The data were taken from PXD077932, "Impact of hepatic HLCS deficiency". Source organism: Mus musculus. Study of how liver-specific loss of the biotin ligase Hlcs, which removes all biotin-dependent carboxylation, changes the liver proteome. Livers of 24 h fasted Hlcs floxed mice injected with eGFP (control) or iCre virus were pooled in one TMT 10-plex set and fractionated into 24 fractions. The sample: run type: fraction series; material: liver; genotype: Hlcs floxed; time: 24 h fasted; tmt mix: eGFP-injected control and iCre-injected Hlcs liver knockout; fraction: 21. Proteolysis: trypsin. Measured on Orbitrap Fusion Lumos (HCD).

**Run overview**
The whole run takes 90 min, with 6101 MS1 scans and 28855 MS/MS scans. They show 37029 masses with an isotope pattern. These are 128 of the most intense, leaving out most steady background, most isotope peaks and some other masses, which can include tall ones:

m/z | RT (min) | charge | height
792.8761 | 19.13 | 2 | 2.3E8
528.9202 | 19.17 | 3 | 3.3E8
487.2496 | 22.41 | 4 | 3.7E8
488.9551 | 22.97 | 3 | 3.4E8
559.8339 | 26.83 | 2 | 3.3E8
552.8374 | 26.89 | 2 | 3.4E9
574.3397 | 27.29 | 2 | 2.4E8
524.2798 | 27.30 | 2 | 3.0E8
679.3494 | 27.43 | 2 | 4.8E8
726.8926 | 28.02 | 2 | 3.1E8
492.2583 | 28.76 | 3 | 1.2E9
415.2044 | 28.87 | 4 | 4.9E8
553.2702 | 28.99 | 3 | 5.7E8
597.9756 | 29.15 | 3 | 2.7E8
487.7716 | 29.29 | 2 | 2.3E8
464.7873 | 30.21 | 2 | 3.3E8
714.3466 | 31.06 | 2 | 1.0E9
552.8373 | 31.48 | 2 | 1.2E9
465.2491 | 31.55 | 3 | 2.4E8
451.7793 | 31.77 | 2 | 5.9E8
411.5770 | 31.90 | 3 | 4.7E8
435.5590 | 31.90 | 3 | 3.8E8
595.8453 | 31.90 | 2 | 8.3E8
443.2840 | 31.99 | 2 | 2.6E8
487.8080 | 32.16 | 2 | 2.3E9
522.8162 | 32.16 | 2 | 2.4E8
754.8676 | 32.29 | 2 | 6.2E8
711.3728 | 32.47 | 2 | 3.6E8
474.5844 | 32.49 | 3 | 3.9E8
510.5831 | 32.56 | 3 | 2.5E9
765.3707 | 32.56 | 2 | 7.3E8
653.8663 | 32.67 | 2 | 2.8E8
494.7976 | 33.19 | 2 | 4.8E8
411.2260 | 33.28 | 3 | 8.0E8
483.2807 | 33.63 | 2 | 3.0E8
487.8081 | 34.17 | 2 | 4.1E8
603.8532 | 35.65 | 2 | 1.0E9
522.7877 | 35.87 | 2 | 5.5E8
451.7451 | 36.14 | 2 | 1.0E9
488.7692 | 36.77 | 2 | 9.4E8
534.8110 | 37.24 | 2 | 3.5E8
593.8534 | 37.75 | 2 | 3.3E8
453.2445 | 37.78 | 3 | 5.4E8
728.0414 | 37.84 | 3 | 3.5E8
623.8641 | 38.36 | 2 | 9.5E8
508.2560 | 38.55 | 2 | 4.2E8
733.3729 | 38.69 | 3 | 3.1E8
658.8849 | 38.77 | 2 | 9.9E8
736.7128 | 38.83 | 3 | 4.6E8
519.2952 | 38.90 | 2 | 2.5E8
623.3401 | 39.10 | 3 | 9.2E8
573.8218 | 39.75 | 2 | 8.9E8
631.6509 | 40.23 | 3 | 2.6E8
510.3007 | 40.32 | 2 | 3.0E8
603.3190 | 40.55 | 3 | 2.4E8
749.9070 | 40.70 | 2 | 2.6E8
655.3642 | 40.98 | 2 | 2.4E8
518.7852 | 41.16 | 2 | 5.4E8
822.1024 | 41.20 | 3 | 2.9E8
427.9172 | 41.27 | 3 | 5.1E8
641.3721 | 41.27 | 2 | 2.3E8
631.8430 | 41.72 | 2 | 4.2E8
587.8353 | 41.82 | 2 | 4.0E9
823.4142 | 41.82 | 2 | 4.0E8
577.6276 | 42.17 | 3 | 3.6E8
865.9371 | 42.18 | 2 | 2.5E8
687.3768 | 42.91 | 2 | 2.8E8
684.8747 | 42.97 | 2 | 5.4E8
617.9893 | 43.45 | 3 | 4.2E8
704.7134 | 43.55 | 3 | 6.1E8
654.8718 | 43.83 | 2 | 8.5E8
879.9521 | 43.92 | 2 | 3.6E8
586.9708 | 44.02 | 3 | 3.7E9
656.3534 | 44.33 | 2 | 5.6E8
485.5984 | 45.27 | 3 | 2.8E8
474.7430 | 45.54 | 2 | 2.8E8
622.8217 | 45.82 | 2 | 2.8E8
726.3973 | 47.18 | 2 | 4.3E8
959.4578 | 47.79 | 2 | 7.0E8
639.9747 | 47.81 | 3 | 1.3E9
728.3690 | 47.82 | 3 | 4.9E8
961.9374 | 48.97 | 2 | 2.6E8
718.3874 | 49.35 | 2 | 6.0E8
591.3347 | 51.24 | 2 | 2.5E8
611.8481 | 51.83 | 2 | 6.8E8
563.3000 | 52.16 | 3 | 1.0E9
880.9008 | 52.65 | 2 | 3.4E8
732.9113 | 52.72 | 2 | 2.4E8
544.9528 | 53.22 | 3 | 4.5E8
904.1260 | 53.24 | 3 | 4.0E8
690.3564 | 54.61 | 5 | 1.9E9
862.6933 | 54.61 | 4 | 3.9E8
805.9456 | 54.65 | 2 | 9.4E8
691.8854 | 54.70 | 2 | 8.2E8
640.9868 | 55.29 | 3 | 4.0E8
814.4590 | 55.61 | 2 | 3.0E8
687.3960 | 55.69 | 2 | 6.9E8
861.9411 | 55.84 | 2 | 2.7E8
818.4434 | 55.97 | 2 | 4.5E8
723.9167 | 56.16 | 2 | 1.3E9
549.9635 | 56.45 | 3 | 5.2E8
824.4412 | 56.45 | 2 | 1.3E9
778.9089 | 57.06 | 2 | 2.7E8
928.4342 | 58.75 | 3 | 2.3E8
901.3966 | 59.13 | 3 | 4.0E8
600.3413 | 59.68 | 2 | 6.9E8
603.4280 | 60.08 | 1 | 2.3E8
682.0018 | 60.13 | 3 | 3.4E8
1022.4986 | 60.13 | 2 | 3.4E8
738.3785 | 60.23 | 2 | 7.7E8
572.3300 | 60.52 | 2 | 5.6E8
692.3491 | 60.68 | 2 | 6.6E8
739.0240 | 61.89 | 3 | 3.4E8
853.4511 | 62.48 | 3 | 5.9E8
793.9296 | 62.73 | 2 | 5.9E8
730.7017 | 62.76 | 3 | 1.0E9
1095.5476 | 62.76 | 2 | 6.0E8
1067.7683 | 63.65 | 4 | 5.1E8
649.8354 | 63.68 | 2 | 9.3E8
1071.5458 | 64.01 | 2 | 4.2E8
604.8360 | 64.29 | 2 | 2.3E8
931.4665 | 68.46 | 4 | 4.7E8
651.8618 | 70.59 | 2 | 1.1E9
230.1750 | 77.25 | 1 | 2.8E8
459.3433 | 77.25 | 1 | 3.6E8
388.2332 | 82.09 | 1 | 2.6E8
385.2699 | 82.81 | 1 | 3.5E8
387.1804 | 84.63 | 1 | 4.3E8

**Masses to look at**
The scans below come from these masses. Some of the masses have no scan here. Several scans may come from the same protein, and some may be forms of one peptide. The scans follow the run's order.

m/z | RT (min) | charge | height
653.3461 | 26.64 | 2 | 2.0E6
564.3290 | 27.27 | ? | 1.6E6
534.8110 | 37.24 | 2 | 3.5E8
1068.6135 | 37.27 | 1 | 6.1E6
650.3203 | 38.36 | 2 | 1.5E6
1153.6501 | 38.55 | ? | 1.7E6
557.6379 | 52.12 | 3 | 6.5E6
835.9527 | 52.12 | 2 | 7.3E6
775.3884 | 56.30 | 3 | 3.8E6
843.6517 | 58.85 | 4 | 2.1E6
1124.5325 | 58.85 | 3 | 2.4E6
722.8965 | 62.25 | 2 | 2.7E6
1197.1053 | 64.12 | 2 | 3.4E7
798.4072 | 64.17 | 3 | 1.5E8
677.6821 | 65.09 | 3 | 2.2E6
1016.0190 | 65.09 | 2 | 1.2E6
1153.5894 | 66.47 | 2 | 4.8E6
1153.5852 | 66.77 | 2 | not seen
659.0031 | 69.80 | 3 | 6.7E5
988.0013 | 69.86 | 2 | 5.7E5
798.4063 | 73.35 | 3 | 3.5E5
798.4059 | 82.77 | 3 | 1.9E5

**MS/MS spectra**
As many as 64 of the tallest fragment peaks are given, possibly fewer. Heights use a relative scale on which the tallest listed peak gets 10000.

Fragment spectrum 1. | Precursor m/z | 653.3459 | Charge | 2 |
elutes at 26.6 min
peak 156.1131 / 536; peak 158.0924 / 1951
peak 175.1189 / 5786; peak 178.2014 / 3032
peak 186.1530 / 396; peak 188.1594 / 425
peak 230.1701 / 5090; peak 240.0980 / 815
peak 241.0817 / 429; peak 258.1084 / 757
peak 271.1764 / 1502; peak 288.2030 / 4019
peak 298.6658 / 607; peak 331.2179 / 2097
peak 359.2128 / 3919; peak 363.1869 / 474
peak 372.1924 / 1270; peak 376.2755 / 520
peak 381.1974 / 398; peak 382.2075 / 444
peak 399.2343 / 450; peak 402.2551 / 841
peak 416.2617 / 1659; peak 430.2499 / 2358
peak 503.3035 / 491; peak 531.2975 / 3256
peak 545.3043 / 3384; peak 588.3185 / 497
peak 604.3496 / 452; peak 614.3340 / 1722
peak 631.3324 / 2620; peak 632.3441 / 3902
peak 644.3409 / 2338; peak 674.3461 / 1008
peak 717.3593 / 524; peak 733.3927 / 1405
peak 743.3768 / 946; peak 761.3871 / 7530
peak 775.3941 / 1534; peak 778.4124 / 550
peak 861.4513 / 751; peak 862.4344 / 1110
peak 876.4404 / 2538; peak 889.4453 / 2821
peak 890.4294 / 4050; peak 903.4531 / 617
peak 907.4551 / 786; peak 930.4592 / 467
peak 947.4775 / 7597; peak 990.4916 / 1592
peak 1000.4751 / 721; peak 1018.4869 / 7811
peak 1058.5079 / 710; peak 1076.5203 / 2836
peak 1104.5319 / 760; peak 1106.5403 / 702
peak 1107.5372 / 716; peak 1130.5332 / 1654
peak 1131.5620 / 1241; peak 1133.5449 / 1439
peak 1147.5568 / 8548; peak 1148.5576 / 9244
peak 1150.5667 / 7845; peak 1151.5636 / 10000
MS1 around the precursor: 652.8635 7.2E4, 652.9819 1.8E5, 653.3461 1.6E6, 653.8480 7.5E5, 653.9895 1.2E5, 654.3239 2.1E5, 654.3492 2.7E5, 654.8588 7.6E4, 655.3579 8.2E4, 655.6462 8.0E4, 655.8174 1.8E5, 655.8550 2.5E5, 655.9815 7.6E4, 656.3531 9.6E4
Fragment annotation: y1 = 175.1189; y2 = 288.2030; y3 = 416.2617; y4 = 545.3043; y5 = 674.3461; y6 = 775.3941; y7 = 876.4404; y8 = 947.4775; b1 = 359.2128; b2 = 430.2499; b3 = 531.2975; b4 = 632.3441; b5 = 761.3871; b6 = 890.4294; b7 = 1018.4869; b8 = 1131.5620; y1-NH3 = 158.0924; y2-NH3 = 271.1764; y3-NH3 = 399.2343; y8-NH3 = 930.4592; b4-H2O = 614.3340; b5-H2O = 743.3768; b7-H2O = 1000.4751; a1 = 331.2179; a2 = 402.2551; a3 = 503.3035; a4 = 604.3496; a5 = 733.3927; a6 = 862.4344; a7 = 990.4916; precursor-H2O++ = 644.3409; int(Q[Deamidated]Q) = 258.1084; cleaved tag = 230.1701
Likeliest peptide: [TMT6plex]-EATTEQ[Deamidated]QLR
Probability correct: 0.85
Also possible: [TMT6plex]-EATTEQQ[Deamidated]LR [0.10]

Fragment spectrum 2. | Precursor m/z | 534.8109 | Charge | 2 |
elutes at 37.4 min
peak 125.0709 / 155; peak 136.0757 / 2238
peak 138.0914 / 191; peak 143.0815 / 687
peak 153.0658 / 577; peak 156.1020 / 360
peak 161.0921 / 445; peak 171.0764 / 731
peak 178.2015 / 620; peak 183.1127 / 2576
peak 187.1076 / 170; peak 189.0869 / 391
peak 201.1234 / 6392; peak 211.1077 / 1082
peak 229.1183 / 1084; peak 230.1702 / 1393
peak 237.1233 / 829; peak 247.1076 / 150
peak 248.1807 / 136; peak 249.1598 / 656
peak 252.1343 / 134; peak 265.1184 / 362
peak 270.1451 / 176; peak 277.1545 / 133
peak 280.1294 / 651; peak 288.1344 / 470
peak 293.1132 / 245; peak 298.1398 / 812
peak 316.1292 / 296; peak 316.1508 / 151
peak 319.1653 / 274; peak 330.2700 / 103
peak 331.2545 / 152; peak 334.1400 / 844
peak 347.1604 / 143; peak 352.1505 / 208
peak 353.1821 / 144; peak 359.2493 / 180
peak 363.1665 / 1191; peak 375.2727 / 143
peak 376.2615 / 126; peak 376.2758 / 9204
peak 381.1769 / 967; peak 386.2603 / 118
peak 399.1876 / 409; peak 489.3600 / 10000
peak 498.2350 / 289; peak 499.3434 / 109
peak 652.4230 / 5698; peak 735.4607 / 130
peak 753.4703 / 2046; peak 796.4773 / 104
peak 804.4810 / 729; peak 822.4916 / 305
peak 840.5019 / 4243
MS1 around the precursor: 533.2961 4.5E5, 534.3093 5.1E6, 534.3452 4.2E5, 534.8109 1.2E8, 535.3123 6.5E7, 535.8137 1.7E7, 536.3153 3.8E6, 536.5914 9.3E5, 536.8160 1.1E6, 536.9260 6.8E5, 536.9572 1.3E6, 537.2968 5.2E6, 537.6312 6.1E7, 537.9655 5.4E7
Fragment annotation: y1 = 376.2758; y2 = 489.3600; y3 = 652.4230; y4 = 753.4703; y5 = 840.5019; b2 = 229.1183; b3 = 316.1508; y1-NH3 = 359.2493; y4-H2O = 735.4607; y5-H2O = 822.4916; b2-H2O = 211.1077; b3-H2O = 298.1398; b4-H2O = 399.1876; a2 = 201.1234; int(ST-CO) = 161.0921; int(ST-H2O) = 171.0764; int(VS) = 187.1076; int(ST) = 189.0869; int(TY-CO) = 237.1233; int(TY-H2O) = 247.1076; int(YI-CO) = 249.1598; int(TY) = 265.1184; int(YI) = 277.1545; int(STY-H2O) = 334.1400; int(STY) = 352.1505; imm(Y) = 136.0757; cleaved tag = 230.1702
Likeliest peptide: EVSTYIK[TMT6plex]
Probability correct: 0.98

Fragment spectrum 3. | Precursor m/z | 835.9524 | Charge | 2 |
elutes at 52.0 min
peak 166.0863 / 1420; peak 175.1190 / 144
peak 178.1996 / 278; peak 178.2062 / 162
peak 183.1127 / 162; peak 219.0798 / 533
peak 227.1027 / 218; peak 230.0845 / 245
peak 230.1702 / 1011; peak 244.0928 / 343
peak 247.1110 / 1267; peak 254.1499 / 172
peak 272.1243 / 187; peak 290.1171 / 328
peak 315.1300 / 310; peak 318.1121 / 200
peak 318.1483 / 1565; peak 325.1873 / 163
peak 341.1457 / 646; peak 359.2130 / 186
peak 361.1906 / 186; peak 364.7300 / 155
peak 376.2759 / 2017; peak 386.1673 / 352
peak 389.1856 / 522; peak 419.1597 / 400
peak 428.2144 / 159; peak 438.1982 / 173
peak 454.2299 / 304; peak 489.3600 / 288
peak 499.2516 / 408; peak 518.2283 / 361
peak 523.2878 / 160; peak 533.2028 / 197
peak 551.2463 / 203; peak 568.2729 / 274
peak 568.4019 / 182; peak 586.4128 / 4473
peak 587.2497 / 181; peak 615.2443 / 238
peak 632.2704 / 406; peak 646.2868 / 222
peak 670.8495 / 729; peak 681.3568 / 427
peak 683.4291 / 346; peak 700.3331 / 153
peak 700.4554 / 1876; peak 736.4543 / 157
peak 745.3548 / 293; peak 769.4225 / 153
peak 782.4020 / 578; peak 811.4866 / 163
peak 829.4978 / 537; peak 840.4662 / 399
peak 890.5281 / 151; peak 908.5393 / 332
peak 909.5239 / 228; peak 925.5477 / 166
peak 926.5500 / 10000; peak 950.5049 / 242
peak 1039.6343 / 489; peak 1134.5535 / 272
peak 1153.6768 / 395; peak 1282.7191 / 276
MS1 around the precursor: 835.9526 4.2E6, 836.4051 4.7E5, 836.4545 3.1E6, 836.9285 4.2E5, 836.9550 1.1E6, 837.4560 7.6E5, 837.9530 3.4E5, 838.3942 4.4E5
Fragment annotation: y1 = 376.2759; y2 = 489.3600; y3 = 586.4128; y4 = 700.4554; y5 = 829.4978; y6 = 926.5500; y7 = 1039.6343; y8 = 1153.6768; y9 = 1282.7191; b2 = 247.1110; b3 = 318.1483; b4 = 389.1856; b5 = 518.2283; b6 = 632.2704; b7 = 745.3548; y3-H2O = 568.4019; y4-NH3 = 683.4291; y5-H2O = 811.4866; y6-H2O = 908.5393; y6-NH3 = 909.5239; b2-CH4SO = 183.1127; b3-CH4SO = 254.1499; b4-CH4SO = 325.1873; b5-CH4SO = 454.2299; b6-CH4SO = 568.2729; b6-NH3 = 615.2443; b7-CH4SO = 681.3568; a4 = 361.1906; int(M[Oxidation]A) = 219.0798; int(PE) = 227.1027; int(EN) = 244.0928; int(AAE) = 272.1243; int(M[Oxidation]AA) = 290.1171; int(AEN) = 315.1300; int(PEN) = 341.1457; int(AAEN) = 386.1673; int(M[Oxidation]AAE) = 419.1597; int(AENI) = 428.2144; int(PENP) = 438.1982; cleaved tag = 230.1702
Likeliest peptide: VM[Oxidation]AAENIPENPLK[TMT6plex]
Probability correct: 0.99

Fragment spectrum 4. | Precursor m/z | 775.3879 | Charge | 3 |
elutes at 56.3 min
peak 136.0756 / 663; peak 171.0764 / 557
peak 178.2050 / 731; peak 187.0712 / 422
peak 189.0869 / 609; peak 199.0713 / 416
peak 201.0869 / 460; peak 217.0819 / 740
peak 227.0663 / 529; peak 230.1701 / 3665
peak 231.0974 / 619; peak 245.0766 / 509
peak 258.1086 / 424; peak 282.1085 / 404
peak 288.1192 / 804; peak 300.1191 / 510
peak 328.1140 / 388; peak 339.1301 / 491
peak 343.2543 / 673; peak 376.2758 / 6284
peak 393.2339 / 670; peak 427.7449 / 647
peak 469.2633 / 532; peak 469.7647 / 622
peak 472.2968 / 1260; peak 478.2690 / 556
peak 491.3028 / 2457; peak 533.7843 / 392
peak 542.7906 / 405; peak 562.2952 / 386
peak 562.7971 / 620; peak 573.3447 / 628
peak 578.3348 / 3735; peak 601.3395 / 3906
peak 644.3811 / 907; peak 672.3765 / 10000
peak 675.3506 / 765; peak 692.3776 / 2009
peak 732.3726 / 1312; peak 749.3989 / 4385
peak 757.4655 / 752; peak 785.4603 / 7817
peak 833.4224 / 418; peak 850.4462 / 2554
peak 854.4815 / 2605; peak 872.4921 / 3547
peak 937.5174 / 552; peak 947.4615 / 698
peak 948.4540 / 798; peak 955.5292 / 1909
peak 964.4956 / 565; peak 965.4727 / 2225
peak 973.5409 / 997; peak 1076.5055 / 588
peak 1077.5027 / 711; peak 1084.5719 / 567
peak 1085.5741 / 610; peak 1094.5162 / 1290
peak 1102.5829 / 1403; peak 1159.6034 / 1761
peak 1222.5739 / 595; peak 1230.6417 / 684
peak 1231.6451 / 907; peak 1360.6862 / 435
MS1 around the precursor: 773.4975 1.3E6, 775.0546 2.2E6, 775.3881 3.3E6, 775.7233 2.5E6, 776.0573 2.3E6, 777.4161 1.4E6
Fragment annotation: y1 = 376.2758; y2 = 491.3028; y3 = 578.3348; y4 = 692.3776; y5 = 749.3989; y6 = 850.4462; y7 = 965.4727; y8 = 1094.5162; y10 = 1222.5739; b1 = 343.2543; b2 = 472.2968; b3 = 601.3395; b4 = 672.3765; b5 = 785.4603; b6 = 872.4921; b7 = 973.5409; b8 = 1102.5829; b9 = 1159.6034; b10 = 1230.6417; y4-NH3 = 675.3506; y5-NH3 = 732.3726; y6-NH3 = 833.4224; y7-H2O = 947.4615; y7-NH3 = 948.4540; y8-H2O = 1076.5055; b6-H2O = 854.4815; b7-H2O = 955.5292; b8-H2O = 1084.5719; a3 = 573.3447; a4 = 644.3811; a5 = 757.4655; int(ST-H2O) = 171.0764; int(EG) = 187.0712; int(ST) = 189.0869; int(DT-H2O) = 199.0713; int(EA) = 201.0869; int(DT) = 217.0819; int(ED-H2O) = 227.0663; int(TE) = 231.0974; int(ED) = 245.0766; int(EGA) = 258.1086; int(TEG) = 288.1192; cleaved tag = 230.1701; y8-H2O isotope = 1077.5027; b8-H2O isotope = 1085.5741; b10 isotope = 1231.6451
Likeliest peptide: [TMT6plex]-LEEALSTEGAEDTGNSDK[TMT6plex]
Probability correct: 0.99

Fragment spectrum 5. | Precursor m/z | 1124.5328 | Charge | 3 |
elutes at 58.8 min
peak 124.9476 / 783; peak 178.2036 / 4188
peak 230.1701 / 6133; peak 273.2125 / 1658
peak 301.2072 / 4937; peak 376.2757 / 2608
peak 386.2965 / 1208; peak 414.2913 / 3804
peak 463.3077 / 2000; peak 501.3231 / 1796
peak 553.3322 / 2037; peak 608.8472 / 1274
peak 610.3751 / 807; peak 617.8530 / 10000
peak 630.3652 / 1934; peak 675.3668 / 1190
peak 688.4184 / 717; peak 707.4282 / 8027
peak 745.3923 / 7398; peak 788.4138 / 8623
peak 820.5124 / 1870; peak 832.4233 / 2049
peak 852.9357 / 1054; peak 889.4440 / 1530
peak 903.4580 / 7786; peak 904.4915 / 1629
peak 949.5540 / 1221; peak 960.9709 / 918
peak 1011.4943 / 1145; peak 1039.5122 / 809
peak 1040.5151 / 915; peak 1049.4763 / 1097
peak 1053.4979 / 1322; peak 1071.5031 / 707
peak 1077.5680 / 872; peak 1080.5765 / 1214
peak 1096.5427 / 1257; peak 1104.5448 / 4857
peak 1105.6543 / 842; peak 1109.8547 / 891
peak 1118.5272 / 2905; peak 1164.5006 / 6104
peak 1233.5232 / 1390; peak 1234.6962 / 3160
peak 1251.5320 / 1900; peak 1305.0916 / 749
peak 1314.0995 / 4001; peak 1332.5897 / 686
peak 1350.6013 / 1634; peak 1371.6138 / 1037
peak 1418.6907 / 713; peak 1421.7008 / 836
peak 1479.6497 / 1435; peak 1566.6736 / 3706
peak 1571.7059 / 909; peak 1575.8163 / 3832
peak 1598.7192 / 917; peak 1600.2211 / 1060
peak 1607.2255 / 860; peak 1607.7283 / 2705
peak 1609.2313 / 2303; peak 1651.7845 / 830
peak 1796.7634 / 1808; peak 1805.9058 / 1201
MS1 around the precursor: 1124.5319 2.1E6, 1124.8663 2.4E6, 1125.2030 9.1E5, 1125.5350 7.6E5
Fragment annotation: y1 = 376.2757; y2 = 463.3077; y3 = 610.3751; y4 = 707.4282; y5 = 820.5124; y6 = 949.5540; y7 = 1105.6543; y7++ = 553.3322; y8 = 1234.6962; y8++ = 617.8530; y9++ = 675.3668; y11 = 1575.8163; y11++ = 788.4138; y12++ = 852.9357; y13 = 1805.9058; y13++ = 903.4580; y14++ = 960.9709; y15++ = 1011.4943; y17++ = 1104.5448; y21++ = 1314.0995; y22++ = 1371.6138; y24++ = 1479.6497; b1 = 301.2072; b2 = 414.2913; b3 = 501.3231; b4 = 630.3652; b5 = 745.3923; b6 = 832.4233; b7 = 889.4440; b8 = 1049.4763; b9 = 1164.5006; b10 = 1251.5320; b11 = 1350.6013; b13 = 1566.6736; b15 = 1796.7634; y8-H2O++ = 608.8472; y21-H2O++ = 1305.0916; b10-H2O = 1233.5232; b11-H2O = 1332.5897; a1 = 273.2125; a2 = 386.2965; precursor-H2O+++ = 1118.5272; cleaved tag = 230.1701
Likeliest peptide: [TMT6plex]-AISEDSGC[Carbamidomethyl]DSVTDTEPEDERELPFSK[TMT6plex]
Probability correct: 0.99

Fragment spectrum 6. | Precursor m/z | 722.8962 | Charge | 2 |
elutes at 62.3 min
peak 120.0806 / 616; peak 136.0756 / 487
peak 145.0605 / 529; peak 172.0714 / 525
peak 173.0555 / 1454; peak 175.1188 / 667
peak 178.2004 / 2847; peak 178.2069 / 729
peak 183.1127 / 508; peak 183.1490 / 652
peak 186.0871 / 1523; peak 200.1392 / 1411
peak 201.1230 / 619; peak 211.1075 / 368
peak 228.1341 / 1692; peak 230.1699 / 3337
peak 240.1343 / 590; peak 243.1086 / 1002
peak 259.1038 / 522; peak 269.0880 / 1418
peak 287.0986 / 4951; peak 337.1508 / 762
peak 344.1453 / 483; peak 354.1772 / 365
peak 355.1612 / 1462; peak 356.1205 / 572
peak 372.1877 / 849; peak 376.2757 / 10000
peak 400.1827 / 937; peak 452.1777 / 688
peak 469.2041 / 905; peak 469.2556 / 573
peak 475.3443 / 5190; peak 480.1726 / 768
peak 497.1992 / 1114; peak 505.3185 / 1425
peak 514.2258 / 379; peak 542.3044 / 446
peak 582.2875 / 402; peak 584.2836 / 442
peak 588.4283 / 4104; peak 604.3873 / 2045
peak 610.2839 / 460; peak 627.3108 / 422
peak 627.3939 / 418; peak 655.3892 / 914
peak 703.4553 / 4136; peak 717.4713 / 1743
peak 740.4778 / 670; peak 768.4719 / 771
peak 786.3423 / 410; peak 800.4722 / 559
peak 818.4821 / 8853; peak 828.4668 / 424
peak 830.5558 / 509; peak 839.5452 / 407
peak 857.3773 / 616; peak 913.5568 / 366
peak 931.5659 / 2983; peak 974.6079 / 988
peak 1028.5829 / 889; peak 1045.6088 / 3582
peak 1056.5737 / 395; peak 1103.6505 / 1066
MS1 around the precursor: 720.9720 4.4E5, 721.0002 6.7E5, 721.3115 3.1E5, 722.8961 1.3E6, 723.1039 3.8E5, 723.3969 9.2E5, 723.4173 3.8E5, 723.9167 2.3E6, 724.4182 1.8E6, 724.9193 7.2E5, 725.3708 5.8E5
Fragment annotation: y1 = 376.2757; y2 = 475.3443; y3 = 588.4283; y4 = 703.4553; y5 = 818.4821; y6 = 931.5659; y7 = 1045.6088; b2 = 173.0555; b3 = 287.0986; b4 = 400.1827; b5 = 514.2258; b6 = 627.3108; y5-H2O = 800.4722; y6-H2O = 913.5568; y7-NH3 = 1028.5829; b3-H2O = 269.0880; b5-NH3 = 497.1992; b6-NH3 = 610.2839; a2 = 145.0605; a3 = 259.1038; a4 = 372.1877; int(GN) = 172.0714; int(NI-CO) = 200.1392; int(NI) = 228.1341; int(IDD) = 344.1453; cleaved tag = 230.1699
Likeliest peptide: DGNINIDDLVK[TMT6plex]
Probability correct: 0.99

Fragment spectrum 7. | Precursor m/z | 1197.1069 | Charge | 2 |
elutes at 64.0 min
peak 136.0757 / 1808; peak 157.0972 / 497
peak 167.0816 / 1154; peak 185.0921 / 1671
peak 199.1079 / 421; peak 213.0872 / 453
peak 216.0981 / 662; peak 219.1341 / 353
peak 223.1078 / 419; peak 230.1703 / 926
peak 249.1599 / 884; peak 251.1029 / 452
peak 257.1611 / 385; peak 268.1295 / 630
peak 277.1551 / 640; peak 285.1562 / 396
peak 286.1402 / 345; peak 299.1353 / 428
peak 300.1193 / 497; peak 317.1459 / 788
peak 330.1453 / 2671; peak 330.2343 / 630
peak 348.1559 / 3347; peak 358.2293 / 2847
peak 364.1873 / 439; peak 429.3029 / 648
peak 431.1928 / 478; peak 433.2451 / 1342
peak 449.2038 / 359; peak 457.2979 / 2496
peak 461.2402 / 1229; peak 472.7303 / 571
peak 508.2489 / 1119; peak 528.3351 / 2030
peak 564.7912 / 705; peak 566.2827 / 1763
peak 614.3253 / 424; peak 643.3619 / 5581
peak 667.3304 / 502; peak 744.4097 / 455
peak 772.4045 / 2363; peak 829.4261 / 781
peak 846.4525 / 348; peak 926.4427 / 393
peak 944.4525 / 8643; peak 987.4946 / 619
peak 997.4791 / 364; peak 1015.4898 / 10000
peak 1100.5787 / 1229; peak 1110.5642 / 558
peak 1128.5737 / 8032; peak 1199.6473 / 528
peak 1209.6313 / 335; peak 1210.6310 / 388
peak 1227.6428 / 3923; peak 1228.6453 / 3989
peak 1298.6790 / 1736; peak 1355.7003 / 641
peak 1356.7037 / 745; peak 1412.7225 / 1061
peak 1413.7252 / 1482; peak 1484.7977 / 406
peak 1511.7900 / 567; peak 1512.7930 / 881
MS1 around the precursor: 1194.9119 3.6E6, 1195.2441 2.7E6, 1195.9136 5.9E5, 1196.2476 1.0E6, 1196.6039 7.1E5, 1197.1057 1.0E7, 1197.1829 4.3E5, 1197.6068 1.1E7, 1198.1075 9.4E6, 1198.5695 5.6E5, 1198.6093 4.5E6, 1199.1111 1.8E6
Fragment annotation: y2 = 219.1341; y5 = 566.2827; y6 = 667.3304; b1 = 358.2293; b2 = 457.2979; b3 = 528.3351; b4 = 643.3619; b5 = 772.4045; b6 = 829.4261; b7 = 944.4525; b8 = 1015.4898; b9 = 1128.5737; b10 = 1227.6428; b11 = 1298.6790; b12 = 1355.7003; b13 = 1412.7225; b14 = 1511.7900; y3-H2O = 364.1873; b7-H2O = 926.4427; b8-H2O = 997.4791; b9-H2O = 1110.5642; b10-H2O = 1209.6313; a1 = 330.2343; a2 = 429.3029; a5 = 744.4097; a8 = 987.4946; a9 = 1100.5787; a10 = 1199.6473; int(GV) = 157.0972; int(PS-H2O) = 167.0816; int(PS) = 185.0921; int(TP) = 199.1079; int(SQ) = 216.0981; int(SY-CO) = 223.1078; int(YL-CO) = 249.1599; int(SY) = 251.1029; int(YL) = 277.1551; int(VAGG) = 285.1562; int(VAD) = 286.1402; int(SQT-H2O) = 299.1353; int(SQT) = 317.1459; int(PSY-H2O) = 330.1453; int(PSY) = 348.1559; int(TPSY) = 449.2038; int(PSYL) = 461.2402; imm(Y) = 136.0757; cleaved tag = 230.1703; b10-H2O isotope = 1210.6310; b10 isotope = 1228.6453; b12 isotope = 1356.7037; b13 isotope = 1413.7252; b14 isotope = 1512.7930
Likeliest peptide: [TMT6plex]-QVADEGDALVAGGVSQTPSYLS
Probability correct: 0.99

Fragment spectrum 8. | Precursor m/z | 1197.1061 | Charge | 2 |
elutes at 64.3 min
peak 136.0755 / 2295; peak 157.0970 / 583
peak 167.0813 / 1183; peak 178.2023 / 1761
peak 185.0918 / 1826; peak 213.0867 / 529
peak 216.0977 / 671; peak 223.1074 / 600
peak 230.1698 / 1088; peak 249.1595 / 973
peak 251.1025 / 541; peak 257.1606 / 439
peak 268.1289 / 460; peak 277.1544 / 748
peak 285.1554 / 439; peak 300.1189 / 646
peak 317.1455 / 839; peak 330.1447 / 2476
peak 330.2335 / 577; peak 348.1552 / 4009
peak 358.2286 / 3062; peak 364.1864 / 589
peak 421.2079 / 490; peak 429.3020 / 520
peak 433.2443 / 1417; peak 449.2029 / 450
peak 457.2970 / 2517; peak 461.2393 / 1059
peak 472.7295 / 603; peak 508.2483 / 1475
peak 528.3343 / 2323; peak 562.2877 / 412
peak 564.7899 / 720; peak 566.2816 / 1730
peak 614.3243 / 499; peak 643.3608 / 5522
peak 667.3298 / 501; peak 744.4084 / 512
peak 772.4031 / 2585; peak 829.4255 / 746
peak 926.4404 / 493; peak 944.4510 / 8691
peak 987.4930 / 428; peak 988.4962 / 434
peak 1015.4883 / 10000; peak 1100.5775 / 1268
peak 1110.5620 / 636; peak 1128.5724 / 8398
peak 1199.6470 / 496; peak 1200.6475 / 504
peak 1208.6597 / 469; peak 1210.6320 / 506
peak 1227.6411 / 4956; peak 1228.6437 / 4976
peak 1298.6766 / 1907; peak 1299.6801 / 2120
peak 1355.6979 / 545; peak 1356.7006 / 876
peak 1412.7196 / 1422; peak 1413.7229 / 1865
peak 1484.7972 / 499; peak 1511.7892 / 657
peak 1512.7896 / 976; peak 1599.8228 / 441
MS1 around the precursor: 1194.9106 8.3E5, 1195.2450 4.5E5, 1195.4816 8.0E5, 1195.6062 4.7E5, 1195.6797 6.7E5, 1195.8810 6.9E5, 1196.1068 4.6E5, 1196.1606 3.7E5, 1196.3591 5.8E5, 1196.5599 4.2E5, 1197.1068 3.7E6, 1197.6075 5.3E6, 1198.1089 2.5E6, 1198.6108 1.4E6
The same precursor as scan 7 and at about the same time. Recurring here: that scan's b9, b10, b11, b12, b13, b14, y5 and y6.
Fragment annotation: y5 = 566.2816; y6 = 667.3298; b1 = 358.2286; b2 = 457.2970; b3 = 528.3343; b4 = 643.3608; b5 = 772.4031; b6 = 829.4255; b7 = 944.4510; b8 = 1015.4883; b9 = 1128.5724; b10 = 1227.6411; b11 = 1298.6766; b12 = 1355.6979; b13 = 1412.7196; b14 = 1511.7892; y3-H2O = 364.1864; b7-H2O = 926.4404; b9-H2O = 1110.5620; a1 = 330.2335; a2 = 429.3020; a5 = 744.4084; a8 = 987.4930; a9 = 1100.5775; a10 = 1199.6470; int(GV) = 157.0970; int(PS-H2O) = 167.0813; int(PS) = 185.0918; int(SQ) = 216.0977; int(SY-CO) = 223.1074; int(YL-CO) = 249.1595; int(SY) = 251.1025; int(YL) = 277.1544; int(VAGG) = 285.1554; int(SQT) = 317.1455; int(PSY-H2O) = 330.1447; int(PSY) = 348.1552; int(TPSY) = 449.2029; int(PSYL) = 461.2393; imm(Y) = 136.0755; cleaved tag = 230.1698; a8 isotope = 988.4962; a10 isotope = 1200.6475; b10 isotope = 1228.6437; b11 isotope = 1299.6801; b12 isotope = 1356.7006; b13 isotope = 1413.7229; b14 isotope = 1512.7896
Likeliest peptide: [TMT6plex]-QVADEGDALVAGGVSQTPSYLS
Probability correct: 0.99

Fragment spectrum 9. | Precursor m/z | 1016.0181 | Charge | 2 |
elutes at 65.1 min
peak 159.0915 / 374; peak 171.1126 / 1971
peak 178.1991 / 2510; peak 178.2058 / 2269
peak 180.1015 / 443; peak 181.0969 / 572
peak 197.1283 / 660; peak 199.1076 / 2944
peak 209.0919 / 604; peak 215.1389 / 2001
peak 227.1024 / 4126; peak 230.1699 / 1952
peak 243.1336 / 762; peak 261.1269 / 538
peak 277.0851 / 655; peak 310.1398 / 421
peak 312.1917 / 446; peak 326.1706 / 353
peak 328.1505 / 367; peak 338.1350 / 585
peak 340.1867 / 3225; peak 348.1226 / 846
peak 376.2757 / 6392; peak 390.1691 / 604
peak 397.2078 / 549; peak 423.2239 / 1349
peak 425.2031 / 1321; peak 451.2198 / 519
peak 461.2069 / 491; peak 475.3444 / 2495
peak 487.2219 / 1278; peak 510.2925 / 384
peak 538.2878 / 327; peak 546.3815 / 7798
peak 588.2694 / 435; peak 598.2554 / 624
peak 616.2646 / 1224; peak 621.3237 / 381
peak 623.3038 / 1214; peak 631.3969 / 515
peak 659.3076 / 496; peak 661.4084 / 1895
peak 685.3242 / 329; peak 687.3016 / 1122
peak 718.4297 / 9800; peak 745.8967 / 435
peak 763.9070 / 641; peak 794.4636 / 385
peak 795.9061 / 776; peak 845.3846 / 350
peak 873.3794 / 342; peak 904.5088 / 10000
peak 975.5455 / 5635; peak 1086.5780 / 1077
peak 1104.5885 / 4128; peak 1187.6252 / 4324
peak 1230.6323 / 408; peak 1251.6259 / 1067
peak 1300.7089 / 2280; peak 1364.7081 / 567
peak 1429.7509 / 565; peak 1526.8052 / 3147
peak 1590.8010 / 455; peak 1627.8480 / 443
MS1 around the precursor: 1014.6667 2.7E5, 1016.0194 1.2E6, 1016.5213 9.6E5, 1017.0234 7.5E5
Fragment annotation: y1 = 376.2757; y2 = 475.3444; y3 = 546.3815; y4 = 661.4084; y5 = 718.4297; y6 = 904.5088; y7 = 975.5455; y8 = 1104.5885; y9 = 1251.6259; y10 = 1364.7081; y12 = 1590.8010; y12++ = 795.9061; b2 = 243.1336; b3 = 340.1867; b5 = 538.2878; y8-H2O = 1086.5780; y9-CH4SO = 1187.6252; y10-CH4SO = 1300.7089; y11-CH4SO = 1429.7509; y12-CH4SO = 1526.8052; y12-CH4SO++ = 763.9070; y13-CH4SO = 1627.8480; b4-H2O = 423.2239; a2 = 215.1389; a3 = 312.1917; a5 = 510.2925; int(AV) = 171.1126; int(PT-H2O) = 181.0969; int(PT) = 199.1076; int(PE-H2O) = 209.0919; int(PE) = 227.1024; int(LM[Oxidation]) = 261.1269; int(M[Oxidation]E) = 277.0851; int(TPE-H2O) = 310.1398; int(TPE) = 328.1505; int(M[Oxidation]EA) = 348.1226; int(ELM[Oxidation]) = 390.1691; int(PTPE) = 425.2031; int(LM[Oxidation]EA) = 461.2069; int(PELM[Oxidation]) = 487.2219; int(PELM[Oxidation]E) = 616.2646; int(PTPELM[Oxidation]) = 685.3242; int(PELM[Oxidation]EA) = 687.3016; imm(W) = 159.0915; cleaved tag = 230.1699
Likeliest peptide: ELPTPELM[Oxidation]EAWGDAVK[TMT6plex]
Probability correct: 0.99

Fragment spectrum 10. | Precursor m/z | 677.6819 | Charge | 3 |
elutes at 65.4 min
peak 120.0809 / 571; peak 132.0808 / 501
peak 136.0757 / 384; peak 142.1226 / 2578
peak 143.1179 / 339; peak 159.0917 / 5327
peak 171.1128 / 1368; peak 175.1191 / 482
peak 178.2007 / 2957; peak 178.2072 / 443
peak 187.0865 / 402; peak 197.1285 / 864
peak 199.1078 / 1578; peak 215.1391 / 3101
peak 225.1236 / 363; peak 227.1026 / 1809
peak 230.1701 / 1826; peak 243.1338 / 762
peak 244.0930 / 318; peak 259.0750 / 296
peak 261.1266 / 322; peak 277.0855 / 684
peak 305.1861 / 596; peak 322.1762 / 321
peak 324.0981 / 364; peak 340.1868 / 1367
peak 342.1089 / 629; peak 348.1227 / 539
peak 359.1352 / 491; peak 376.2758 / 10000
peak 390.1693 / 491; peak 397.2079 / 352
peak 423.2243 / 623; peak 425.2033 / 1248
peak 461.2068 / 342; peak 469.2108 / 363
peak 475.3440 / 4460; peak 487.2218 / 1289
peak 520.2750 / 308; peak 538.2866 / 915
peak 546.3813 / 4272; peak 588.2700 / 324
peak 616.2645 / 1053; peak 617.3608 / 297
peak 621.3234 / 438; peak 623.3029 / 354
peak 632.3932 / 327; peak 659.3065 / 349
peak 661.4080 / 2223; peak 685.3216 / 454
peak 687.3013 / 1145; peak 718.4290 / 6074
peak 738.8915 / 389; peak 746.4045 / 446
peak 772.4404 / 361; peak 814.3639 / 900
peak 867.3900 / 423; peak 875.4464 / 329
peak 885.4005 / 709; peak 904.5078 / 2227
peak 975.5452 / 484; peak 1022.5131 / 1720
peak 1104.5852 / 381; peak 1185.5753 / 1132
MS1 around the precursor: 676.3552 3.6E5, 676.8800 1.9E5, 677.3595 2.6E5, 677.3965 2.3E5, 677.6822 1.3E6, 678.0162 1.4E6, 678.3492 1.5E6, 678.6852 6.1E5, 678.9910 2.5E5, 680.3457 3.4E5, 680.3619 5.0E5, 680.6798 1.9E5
The same neutral mass as scan 9, at another charge and at about the same time. Recurring here: scan 9's y1, y2, y3, y4, y5, y6, y7 and y8.
Fragment annotation: y1 = 376.2758; y2 = 475.3440; y3 = 546.3813; y4 = 661.4080; y5 = 718.4290; y6 = 904.5078; y7 = 975.5452; y8 = 1104.5852; b2 = 243.1338; b3 = 340.1868; b5 = 538.2866; b2-H2O = 225.1236; b3-H2O = 322.1762; b4-H2O = 423.2243; b5-H2O = 520.2750; a2 = 215.1391; int(AV-CO) = 143.1179; int(AV) = 171.1128; int(PT) = 199.1078; int(PE) = 227.1026; int(GDA) = 244.0930; int(M[Oxidation]E-H2O) = 259.0750; int(LM[Oxidation]) = 261.1266; int(M[Oxidation]E) = 277.0855; int(M[Oxidation]EA) = 348.1227; int(WGD) = 359.1352; int(ELM[Oxidation]) = 390.1693; int(PTPE) = 425.2033; int(LM[Oxidation]EA) = 461.2068; int(PELM[Oxidation]) = 487.2218; int(PELM[Oxidation]E) = 616.2645; int(PTPELM[Oxidation]) = 685.3216; int(PELM[Oxidation]EA) = 687.3013; imm(W) = 159.0917; cleaved tag = 230.1701
Likeliest peptide: ELPTPELM[Oxidation]EAWGDAVK[TMT6plex]
Probability correct: 0.99

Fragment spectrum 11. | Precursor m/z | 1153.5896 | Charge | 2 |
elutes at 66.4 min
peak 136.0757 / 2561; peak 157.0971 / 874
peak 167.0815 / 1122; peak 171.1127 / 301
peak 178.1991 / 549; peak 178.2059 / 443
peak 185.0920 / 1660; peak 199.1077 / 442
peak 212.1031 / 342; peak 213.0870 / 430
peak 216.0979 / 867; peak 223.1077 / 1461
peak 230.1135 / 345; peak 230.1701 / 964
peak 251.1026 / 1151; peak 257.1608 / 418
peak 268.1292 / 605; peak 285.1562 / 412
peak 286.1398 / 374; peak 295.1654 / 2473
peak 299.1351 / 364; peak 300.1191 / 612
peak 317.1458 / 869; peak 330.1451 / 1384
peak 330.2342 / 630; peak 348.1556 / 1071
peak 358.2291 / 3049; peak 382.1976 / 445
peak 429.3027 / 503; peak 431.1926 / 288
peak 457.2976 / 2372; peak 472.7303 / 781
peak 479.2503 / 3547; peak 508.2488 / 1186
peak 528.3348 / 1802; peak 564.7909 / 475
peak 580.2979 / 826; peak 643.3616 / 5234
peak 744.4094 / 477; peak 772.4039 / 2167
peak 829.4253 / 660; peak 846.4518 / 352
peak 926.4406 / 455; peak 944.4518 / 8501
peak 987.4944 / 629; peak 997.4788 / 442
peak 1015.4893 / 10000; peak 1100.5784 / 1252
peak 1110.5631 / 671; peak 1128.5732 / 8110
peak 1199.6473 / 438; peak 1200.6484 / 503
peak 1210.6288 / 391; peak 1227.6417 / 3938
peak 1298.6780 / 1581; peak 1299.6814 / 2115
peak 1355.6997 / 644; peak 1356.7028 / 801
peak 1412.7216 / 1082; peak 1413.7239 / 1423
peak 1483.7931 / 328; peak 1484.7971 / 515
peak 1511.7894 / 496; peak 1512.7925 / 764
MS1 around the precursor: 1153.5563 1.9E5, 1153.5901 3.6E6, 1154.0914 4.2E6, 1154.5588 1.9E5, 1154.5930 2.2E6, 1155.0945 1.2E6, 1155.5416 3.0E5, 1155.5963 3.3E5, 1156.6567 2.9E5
Against scan 8, this peptide measures about 87.03 Da lighter. Recurring here: scan 8's b7, b8, b9, b10, b11, b12, b13 and b14. Shifted by that mass: that scan's y5 to 479.2503 (y4 here), y6 to 580.2979 (y5 here).
Fragment annotation: y2 = 295.1654; y3 = 382.1976; y4 = 479.2503; y5 = 580.2979; b1 = 358.2291; b2 = 457.2976; b3 = 528.3348; b4 = 643.3616; b5 = 772.4039; b6 = 829.4253; b7 = 944.4518; b8 = 1015.4893; b9 = 1128.5732; b10 = 1227.6417; b11 = 1298.6780; b12 = 1355.6997; b13 = 1412.7216; b14 = 1511.7894; b7-H2O = 926.4406; b8-H2O = 997.4788; b9-H2O = 1110.5631; a1 = 330.2342; a2 = 429.3027; a5 = 744.4094; a8 = 987.4944; a9 = 1100.5784; a10 = 1199.6473; a14 = 1483.7931; int(GV) = 157.0971; int(PS-H2O) = 167.0815; int(VA) = 171.1127; int(PS) = 185.0920; int(TP) = 199.1077; int(QT-H2O) = 212.1031; int(SQ) = 216.0979; int(SY-CO) = 223.1077; int(QT) = 230.1135; int(SY) = 251.1026; int(VAGG) = 285.1562; int(VAD) = 286.1398; int(SQT-H2O) = 299.1351; int(SQT) = 317.1458; int(PSY-H2O) = 330.1451; int(PSY) = 348.1556; imm(Y) = 136.0757; cleaved tag = 230.1701; a10 isotope = 1200.6484; b11 isotope = 1299.6814; b12 isotope = 1356.7028; b13 isotope = 1413.7239; a14 isotope = 1484.7971; b14 isotope = 1512.7925
Likeliest peptide: [TMT6plex]-QVADEGDALVAGGVSQTPSYL
Probability correct: 0.99

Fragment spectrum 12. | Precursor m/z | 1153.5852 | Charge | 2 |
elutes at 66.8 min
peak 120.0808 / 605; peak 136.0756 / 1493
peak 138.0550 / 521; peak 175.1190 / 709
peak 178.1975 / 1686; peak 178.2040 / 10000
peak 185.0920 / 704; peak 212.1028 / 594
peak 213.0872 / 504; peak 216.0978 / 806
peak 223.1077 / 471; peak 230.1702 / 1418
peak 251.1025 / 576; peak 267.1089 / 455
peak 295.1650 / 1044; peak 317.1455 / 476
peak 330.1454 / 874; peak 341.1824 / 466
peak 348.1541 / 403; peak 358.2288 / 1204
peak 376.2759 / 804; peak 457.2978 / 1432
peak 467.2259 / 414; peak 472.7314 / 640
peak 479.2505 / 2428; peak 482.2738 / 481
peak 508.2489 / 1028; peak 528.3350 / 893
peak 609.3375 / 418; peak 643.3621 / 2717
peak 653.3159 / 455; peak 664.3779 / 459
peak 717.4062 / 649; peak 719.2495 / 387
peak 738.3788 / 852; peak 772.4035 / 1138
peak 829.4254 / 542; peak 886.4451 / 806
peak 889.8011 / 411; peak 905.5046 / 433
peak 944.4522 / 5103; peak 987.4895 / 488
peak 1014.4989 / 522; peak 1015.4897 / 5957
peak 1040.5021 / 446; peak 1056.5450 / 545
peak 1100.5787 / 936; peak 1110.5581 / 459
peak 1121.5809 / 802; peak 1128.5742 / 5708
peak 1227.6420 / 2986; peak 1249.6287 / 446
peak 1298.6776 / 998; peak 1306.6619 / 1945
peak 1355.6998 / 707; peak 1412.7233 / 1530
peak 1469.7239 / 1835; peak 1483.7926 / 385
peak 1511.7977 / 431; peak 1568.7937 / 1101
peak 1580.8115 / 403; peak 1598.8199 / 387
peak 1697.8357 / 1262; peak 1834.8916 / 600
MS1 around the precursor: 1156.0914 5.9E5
Same precursor as scan 11 and at about the same time. Shared peaks include that scan's b9, b10, b11, b12, b13, b14, y2 and y4.
Fragment annotation: y2 = 295.1650; y4 = 479.2505; b1 = 358.2288; b2 = 457.2978; b3 = 528.3350; b4 = 643.3621; b5 = 772.4035; b6 = 829.4254; b7 = 944.4522; b8 = 1015.4897; b9 = 1128.5742; b10 = 1227.6420; b11 = 1298.6776; b12 = 1355.6998; b13 = 1412.7233; b14 = 1511.7977; b15 = 1598.8199; b9-H2O = 1110.5581; b15-H2O = 1580.8115; a8 = 987.4895; a9 = 1100.5787; a14 = 1483.7926; int(PS) = 185.0920; int(SQ) = 216.0978; int(SY-CO) = 223.1077; int(SY) = 251.1025; int(SQT) = 317.1455; int(PSY-H2O) = 330.1454; int(PSY) = 348.1541; imm(Y) = 136.0756; cleaved tag = 230.1702
Likeliest peptide: [TMT6plex]-QVADEGDALVAGGVSQTPSYL
Probability correct: 0.99

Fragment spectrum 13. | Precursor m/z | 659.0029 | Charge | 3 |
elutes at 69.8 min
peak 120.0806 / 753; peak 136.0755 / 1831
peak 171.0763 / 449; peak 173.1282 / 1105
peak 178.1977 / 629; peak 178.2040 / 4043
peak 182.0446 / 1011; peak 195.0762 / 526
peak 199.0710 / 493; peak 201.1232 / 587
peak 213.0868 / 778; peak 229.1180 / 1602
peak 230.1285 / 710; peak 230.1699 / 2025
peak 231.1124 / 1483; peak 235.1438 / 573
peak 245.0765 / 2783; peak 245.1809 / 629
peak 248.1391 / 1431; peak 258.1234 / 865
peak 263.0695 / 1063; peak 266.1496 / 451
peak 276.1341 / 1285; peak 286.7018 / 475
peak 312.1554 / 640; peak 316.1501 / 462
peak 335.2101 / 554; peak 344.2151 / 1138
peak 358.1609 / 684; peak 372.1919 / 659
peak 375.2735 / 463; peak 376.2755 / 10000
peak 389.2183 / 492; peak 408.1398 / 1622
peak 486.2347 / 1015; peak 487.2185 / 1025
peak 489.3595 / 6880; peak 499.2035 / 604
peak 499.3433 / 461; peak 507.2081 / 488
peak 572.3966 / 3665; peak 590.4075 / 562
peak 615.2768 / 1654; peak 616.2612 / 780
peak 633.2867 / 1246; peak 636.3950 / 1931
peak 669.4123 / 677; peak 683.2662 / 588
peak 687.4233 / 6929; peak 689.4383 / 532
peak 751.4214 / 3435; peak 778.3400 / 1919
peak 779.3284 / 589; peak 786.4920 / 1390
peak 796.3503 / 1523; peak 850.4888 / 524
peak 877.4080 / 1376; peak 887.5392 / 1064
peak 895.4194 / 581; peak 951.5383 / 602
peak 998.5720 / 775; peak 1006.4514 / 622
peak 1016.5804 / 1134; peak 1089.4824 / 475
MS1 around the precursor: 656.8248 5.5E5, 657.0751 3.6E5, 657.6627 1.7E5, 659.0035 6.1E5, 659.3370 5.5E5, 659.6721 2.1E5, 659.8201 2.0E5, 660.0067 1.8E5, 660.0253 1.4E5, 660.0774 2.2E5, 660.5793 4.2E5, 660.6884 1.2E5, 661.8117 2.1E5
Fragment annotation: y1 = 376.2755; y2 = 489.3595; y2++ = 245.1809; y3 = 636.3950; y4 = 751.4214; y5 = 850.4888; y6 = 951.5383; b2 = 276.1341; b3 = 389.2183; b5 = 633.2867; b6 = 796.3503; b7 = 895.4194; y3-CH4SO = 572.3966; y4-CH4SO = 687.4233; y5-CH4SO = 786.4920; y6-CH4SO = 887.5392; y7-CH4SO = 1016.5804; b2-H2O = 258.1234; b3-NH3 = 372.1919; b4-H2O = 486.2347; b4-NH3 = 487.2185; b5-H2O = 615.2768; b5-NH3 = 616.2612; b6-H2O = 778.3400; b6-NH3 = 779.3284; b7-H2O = 877.4080; b8-H2O = 1006.4514; a2 = 248.1391; int(TV-CO) = 173.1282; int(TV) = 201.1232; int(ID) = 229.1180; int(DE) = 245.0765; int(DM[Oxidation]) = 263.0695; int(TVD) = 316.1501; int(IDE) = 358.1609; int(DEY) = 408.1398; int(DEYV) = 507.2081; imm(F) = 120.0806; imm(Y) = 136.0755; cleaved tag = 230.1699
Likeliest peptide: QFIDEYVETVDM[Oxidation]LK[TMT6plex]
Probability correct: 0.99

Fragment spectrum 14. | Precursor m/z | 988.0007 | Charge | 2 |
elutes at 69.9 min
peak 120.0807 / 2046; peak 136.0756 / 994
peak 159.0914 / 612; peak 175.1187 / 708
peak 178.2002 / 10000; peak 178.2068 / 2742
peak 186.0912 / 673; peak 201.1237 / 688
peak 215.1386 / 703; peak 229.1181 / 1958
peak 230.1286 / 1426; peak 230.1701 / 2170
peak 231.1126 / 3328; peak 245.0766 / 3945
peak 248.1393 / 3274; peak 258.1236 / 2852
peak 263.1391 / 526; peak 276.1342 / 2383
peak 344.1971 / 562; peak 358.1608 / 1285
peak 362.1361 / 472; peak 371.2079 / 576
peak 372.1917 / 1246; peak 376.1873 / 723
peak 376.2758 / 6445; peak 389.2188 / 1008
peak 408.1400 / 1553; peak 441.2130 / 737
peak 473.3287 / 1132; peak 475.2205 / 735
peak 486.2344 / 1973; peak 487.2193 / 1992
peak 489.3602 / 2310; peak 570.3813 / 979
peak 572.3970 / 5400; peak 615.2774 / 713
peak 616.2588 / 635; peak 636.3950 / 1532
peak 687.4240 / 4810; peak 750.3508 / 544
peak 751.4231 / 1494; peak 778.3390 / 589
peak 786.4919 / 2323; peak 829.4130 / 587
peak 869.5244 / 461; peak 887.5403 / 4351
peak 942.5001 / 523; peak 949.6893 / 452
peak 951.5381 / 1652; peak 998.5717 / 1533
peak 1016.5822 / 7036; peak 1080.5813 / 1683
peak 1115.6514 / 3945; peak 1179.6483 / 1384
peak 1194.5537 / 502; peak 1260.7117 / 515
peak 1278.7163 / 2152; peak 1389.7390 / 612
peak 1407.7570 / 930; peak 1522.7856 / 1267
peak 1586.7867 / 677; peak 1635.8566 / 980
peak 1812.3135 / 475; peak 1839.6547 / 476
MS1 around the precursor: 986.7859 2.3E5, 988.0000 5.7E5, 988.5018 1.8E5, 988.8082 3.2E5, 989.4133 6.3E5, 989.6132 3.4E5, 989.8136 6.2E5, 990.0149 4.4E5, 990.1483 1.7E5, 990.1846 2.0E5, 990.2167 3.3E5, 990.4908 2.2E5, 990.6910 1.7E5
The same neutral mass as scan 13, at another charge and at about the same time. The peaks in common include scan 13's b2, b3, y1, y2, y3, y4 and y6.
Fragment annotation: y1 = 376.2758; y2 = 489.3602; y3 = 636.3950; y4 = 751.4231; y6 = 951.5381; y7 = 1080.5813; y8 = 1179.6483; y11 = 1586.7867; b2 = 276.1342; b3 = 389.2188; y3-CH4SO = 572.3970; y4-CH4SO = 687.4240; y5-CH4SO = 786.4919; y6-CH4SO = 887.5403; y7-CH4SO = 1016.5822; y8-CH4SO = 1115.6514; y9-CH4SO = 1278.7163; y10-CH4SO = 1407.7570; y11-CH4SO = 1522.7856; b2-H2O = 258.1236; b3-H2O = 371.2079; b3-NH3 = 372.1917; b4-H2O = 486.2344; b4-NH3 = 487.2193; b5-H2O = 615.2774; b5-NH3 = 616.2588; b6-H2O = 778.3390; a2 = 248.1393; int(IDE) = 358.1608; int(VDM[Oxidation]) = 362.1361; int(FID) = 376.1873; int(DEY) = 408.1400; int(VDM[Oxidation]L) = 475.2205; imm(F) = 120.0807; imm(Y) = 136.0756; cleaved tag = 230.1701
Likeliest peptide: QFIDEYVETVDM[Oxidation]LK[TMT6plex]
Probability correct: 0.99

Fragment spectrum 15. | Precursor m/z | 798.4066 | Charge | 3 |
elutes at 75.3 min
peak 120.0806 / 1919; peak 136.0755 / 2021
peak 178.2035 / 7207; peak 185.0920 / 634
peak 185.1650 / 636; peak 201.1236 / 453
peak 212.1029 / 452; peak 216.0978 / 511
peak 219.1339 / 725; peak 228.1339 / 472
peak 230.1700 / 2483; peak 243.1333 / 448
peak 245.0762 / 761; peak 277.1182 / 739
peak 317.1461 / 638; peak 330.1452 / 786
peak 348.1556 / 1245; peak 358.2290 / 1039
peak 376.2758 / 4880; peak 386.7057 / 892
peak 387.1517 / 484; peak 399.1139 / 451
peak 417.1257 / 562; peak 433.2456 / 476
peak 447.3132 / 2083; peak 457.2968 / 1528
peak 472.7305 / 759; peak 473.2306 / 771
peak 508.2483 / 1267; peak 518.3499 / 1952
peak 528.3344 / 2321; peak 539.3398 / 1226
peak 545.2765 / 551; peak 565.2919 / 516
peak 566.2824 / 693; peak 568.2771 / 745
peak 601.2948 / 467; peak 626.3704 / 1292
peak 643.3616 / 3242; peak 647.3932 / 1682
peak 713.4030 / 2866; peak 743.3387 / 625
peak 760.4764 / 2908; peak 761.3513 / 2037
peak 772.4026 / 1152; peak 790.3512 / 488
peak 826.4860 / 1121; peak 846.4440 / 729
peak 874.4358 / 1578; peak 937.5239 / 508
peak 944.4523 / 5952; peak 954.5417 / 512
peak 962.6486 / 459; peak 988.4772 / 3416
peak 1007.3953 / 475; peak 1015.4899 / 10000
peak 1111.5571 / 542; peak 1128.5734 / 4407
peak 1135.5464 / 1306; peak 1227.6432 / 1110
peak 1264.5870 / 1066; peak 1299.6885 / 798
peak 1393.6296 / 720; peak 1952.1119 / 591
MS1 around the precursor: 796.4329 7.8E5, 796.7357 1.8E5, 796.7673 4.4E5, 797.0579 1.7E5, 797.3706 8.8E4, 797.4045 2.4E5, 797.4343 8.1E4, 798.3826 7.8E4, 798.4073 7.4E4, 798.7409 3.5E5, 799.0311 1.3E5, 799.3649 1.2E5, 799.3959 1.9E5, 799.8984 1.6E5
The same neutral mass as scan 8, in a different charge state, but 11 min later. Recurring here: that scan's b3, b4, b5, b7, b8, b9, b10 and y5.
Fragment annotation: y2 = 219.1339; y5 = 566.2824; b1 = 358.2290; b2 = 457.2968; b3 = 528.3344; b4 = 643.3616; b5 = 772.4026; b7 = 944.4523; b8 = 1015.4899; b9 = 1128.5734; b10 = 1227.6432; y2-H2O = 201.1236; b9-NH3 = 1111.5571; int(VAG) = 228.1339; int(SQT) = 317.1461; int(PSY-H2O) = 330.1452; int(PSY) = 348.1556; int(DEGD) = 417.1257; imm(Y) = 136.0755; cleaved tag = 230.1700
Likeliest peptide: [TMT6plex]-QVADEGDALVAGGVSQTPSYLS
Probability correct: 0.99

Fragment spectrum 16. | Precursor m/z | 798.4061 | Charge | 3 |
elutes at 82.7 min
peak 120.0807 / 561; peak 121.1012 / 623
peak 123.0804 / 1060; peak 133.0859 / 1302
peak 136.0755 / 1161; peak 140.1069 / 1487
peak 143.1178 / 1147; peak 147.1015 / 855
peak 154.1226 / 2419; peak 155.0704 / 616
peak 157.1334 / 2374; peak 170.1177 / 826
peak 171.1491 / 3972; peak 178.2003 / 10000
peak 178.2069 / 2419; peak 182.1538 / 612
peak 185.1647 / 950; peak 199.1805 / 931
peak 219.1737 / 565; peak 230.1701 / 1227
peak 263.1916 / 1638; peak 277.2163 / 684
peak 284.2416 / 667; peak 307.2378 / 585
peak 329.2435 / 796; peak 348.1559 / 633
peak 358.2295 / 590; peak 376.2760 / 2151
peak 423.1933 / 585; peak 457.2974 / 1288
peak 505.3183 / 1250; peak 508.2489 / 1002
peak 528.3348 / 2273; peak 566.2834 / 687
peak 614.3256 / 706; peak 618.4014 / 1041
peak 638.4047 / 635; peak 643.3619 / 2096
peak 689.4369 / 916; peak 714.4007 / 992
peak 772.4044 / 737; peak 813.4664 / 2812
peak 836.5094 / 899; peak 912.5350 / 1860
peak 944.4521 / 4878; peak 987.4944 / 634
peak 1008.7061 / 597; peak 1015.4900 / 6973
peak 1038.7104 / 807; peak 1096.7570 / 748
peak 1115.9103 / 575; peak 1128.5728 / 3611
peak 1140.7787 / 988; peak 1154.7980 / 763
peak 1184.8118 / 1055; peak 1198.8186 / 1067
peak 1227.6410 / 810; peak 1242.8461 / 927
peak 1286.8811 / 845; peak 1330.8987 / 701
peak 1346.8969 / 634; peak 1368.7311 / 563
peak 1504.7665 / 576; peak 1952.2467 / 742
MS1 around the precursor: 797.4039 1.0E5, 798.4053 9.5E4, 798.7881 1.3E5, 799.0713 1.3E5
Same neutral mass as scan 8, at another charge, but 18 min later. Shared peaks include scan 8's b3, b4, b5, b7, b8, b9, b10 and y5.
Fragment annotation: y5 = 566.2834; b1 = 358.2295; b2 = 457.2974; b3 = 528.3348; b4 = 643.3619; b5 = 772.4044; b7 = 944.4521; b8 = 1015.4900; b9 = 1128.5728; b10 = 1227.6410; a8 = 987.4944; int(PSY) = 348.1559; imm(Y) = 136.0755; cleaved tag = 230.1701
Likeliest peptide: [TMT6plex]-QVADEGDALVAGGVSQTPSYLS
Probability correct: 0.90

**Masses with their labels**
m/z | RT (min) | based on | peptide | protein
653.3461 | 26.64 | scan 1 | [TMT6plex]-EATTEQ[Deamidated]QLR (site uncertain) | Bhmt
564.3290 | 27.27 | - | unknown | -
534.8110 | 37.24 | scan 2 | EVSTYIK[TMT6plex] | Eef1a1
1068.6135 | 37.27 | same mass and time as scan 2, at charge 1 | EVSTYIK[TMT6plex] | Eef1a1
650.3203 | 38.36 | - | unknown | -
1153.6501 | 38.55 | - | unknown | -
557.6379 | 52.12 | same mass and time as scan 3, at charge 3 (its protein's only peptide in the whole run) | VM[Oxidation]AAENIPENPLK[TMT6plex] | Stat1 (rests on one peptide)
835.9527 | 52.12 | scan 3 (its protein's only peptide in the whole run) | VM[Oxidation]AAENIPENPLK[TMT6plex] | Stat1 (rests on one peptide)
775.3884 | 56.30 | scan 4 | [TMT6plex]-LEEALSTEGAEDTGNSDK[TMT6plex] | Ppm1g
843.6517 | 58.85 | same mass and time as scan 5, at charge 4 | [TMT6plex]-AISEDSGC[Carbamidomethyl]DSVTDTEPEDERELPFSK[TMT6plex] | Pik3ap1
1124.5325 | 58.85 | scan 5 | [TMT6plex]-AISEDSGC[Carbamidomethyl]DSVTDTEPEDERELPFSK[TMT6plex] | Pik3ap1
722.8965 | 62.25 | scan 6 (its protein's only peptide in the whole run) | DGNINIDDLVK[TMT6plex] | Letm1 (rests on one peptide)
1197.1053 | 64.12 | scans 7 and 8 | [TMT6plex]-QVADEGDALVAGGVSQTPSYLS | Bhmt
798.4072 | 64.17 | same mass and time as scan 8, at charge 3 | [TMT6plex]-QVADEGDALVAGGVSQTPSYLS | Bhmt
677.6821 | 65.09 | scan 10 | ELPTPELM[Oxidation]EAWGDAVK[TMT6plex] | C8b
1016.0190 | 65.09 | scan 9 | ELPTPELM[Oxidation]EAWGDAVK[TMT6plex] | C8b
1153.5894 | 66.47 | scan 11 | [TMT6plex]-QVADEGDALVAGGVSQTPSYL | Bhmt
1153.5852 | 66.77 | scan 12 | [TMT6plex]-QVADEGDALVAGGVSQTPSYL | Bhmt
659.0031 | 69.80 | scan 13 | QFIDEYVETVDM[Oxidation]LK[TMT6plex] | Pik3ap1
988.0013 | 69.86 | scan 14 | QFIDEYVETVDM[Oxidation]LK[TMT6plex] | Pik3ap1
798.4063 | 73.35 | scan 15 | [TMT6plex]-QVADEGDALVAGGVSQTPSYLS | Bhmt
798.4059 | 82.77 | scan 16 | [TMT6plex]-QVADEGDALVAGGVSQTPSYLS | Bhmt

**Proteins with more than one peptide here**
- Scans 1, 7, 8, 11, 12, 15 and 16: 3 peptides of Betaine--homocysteine S-methyltransferase 1 (Bhmt, O35490). These scans cover residues 109-130 and 387-395 of its 407 residues.
- Scans 5, 13 and 14: 2 peptides of Phosphoinositide 3-kinase adapter protein 1 (Pik3ap1, Q9EQ32). These scans cover residues 141-166 and 390-403 of its 811 residues.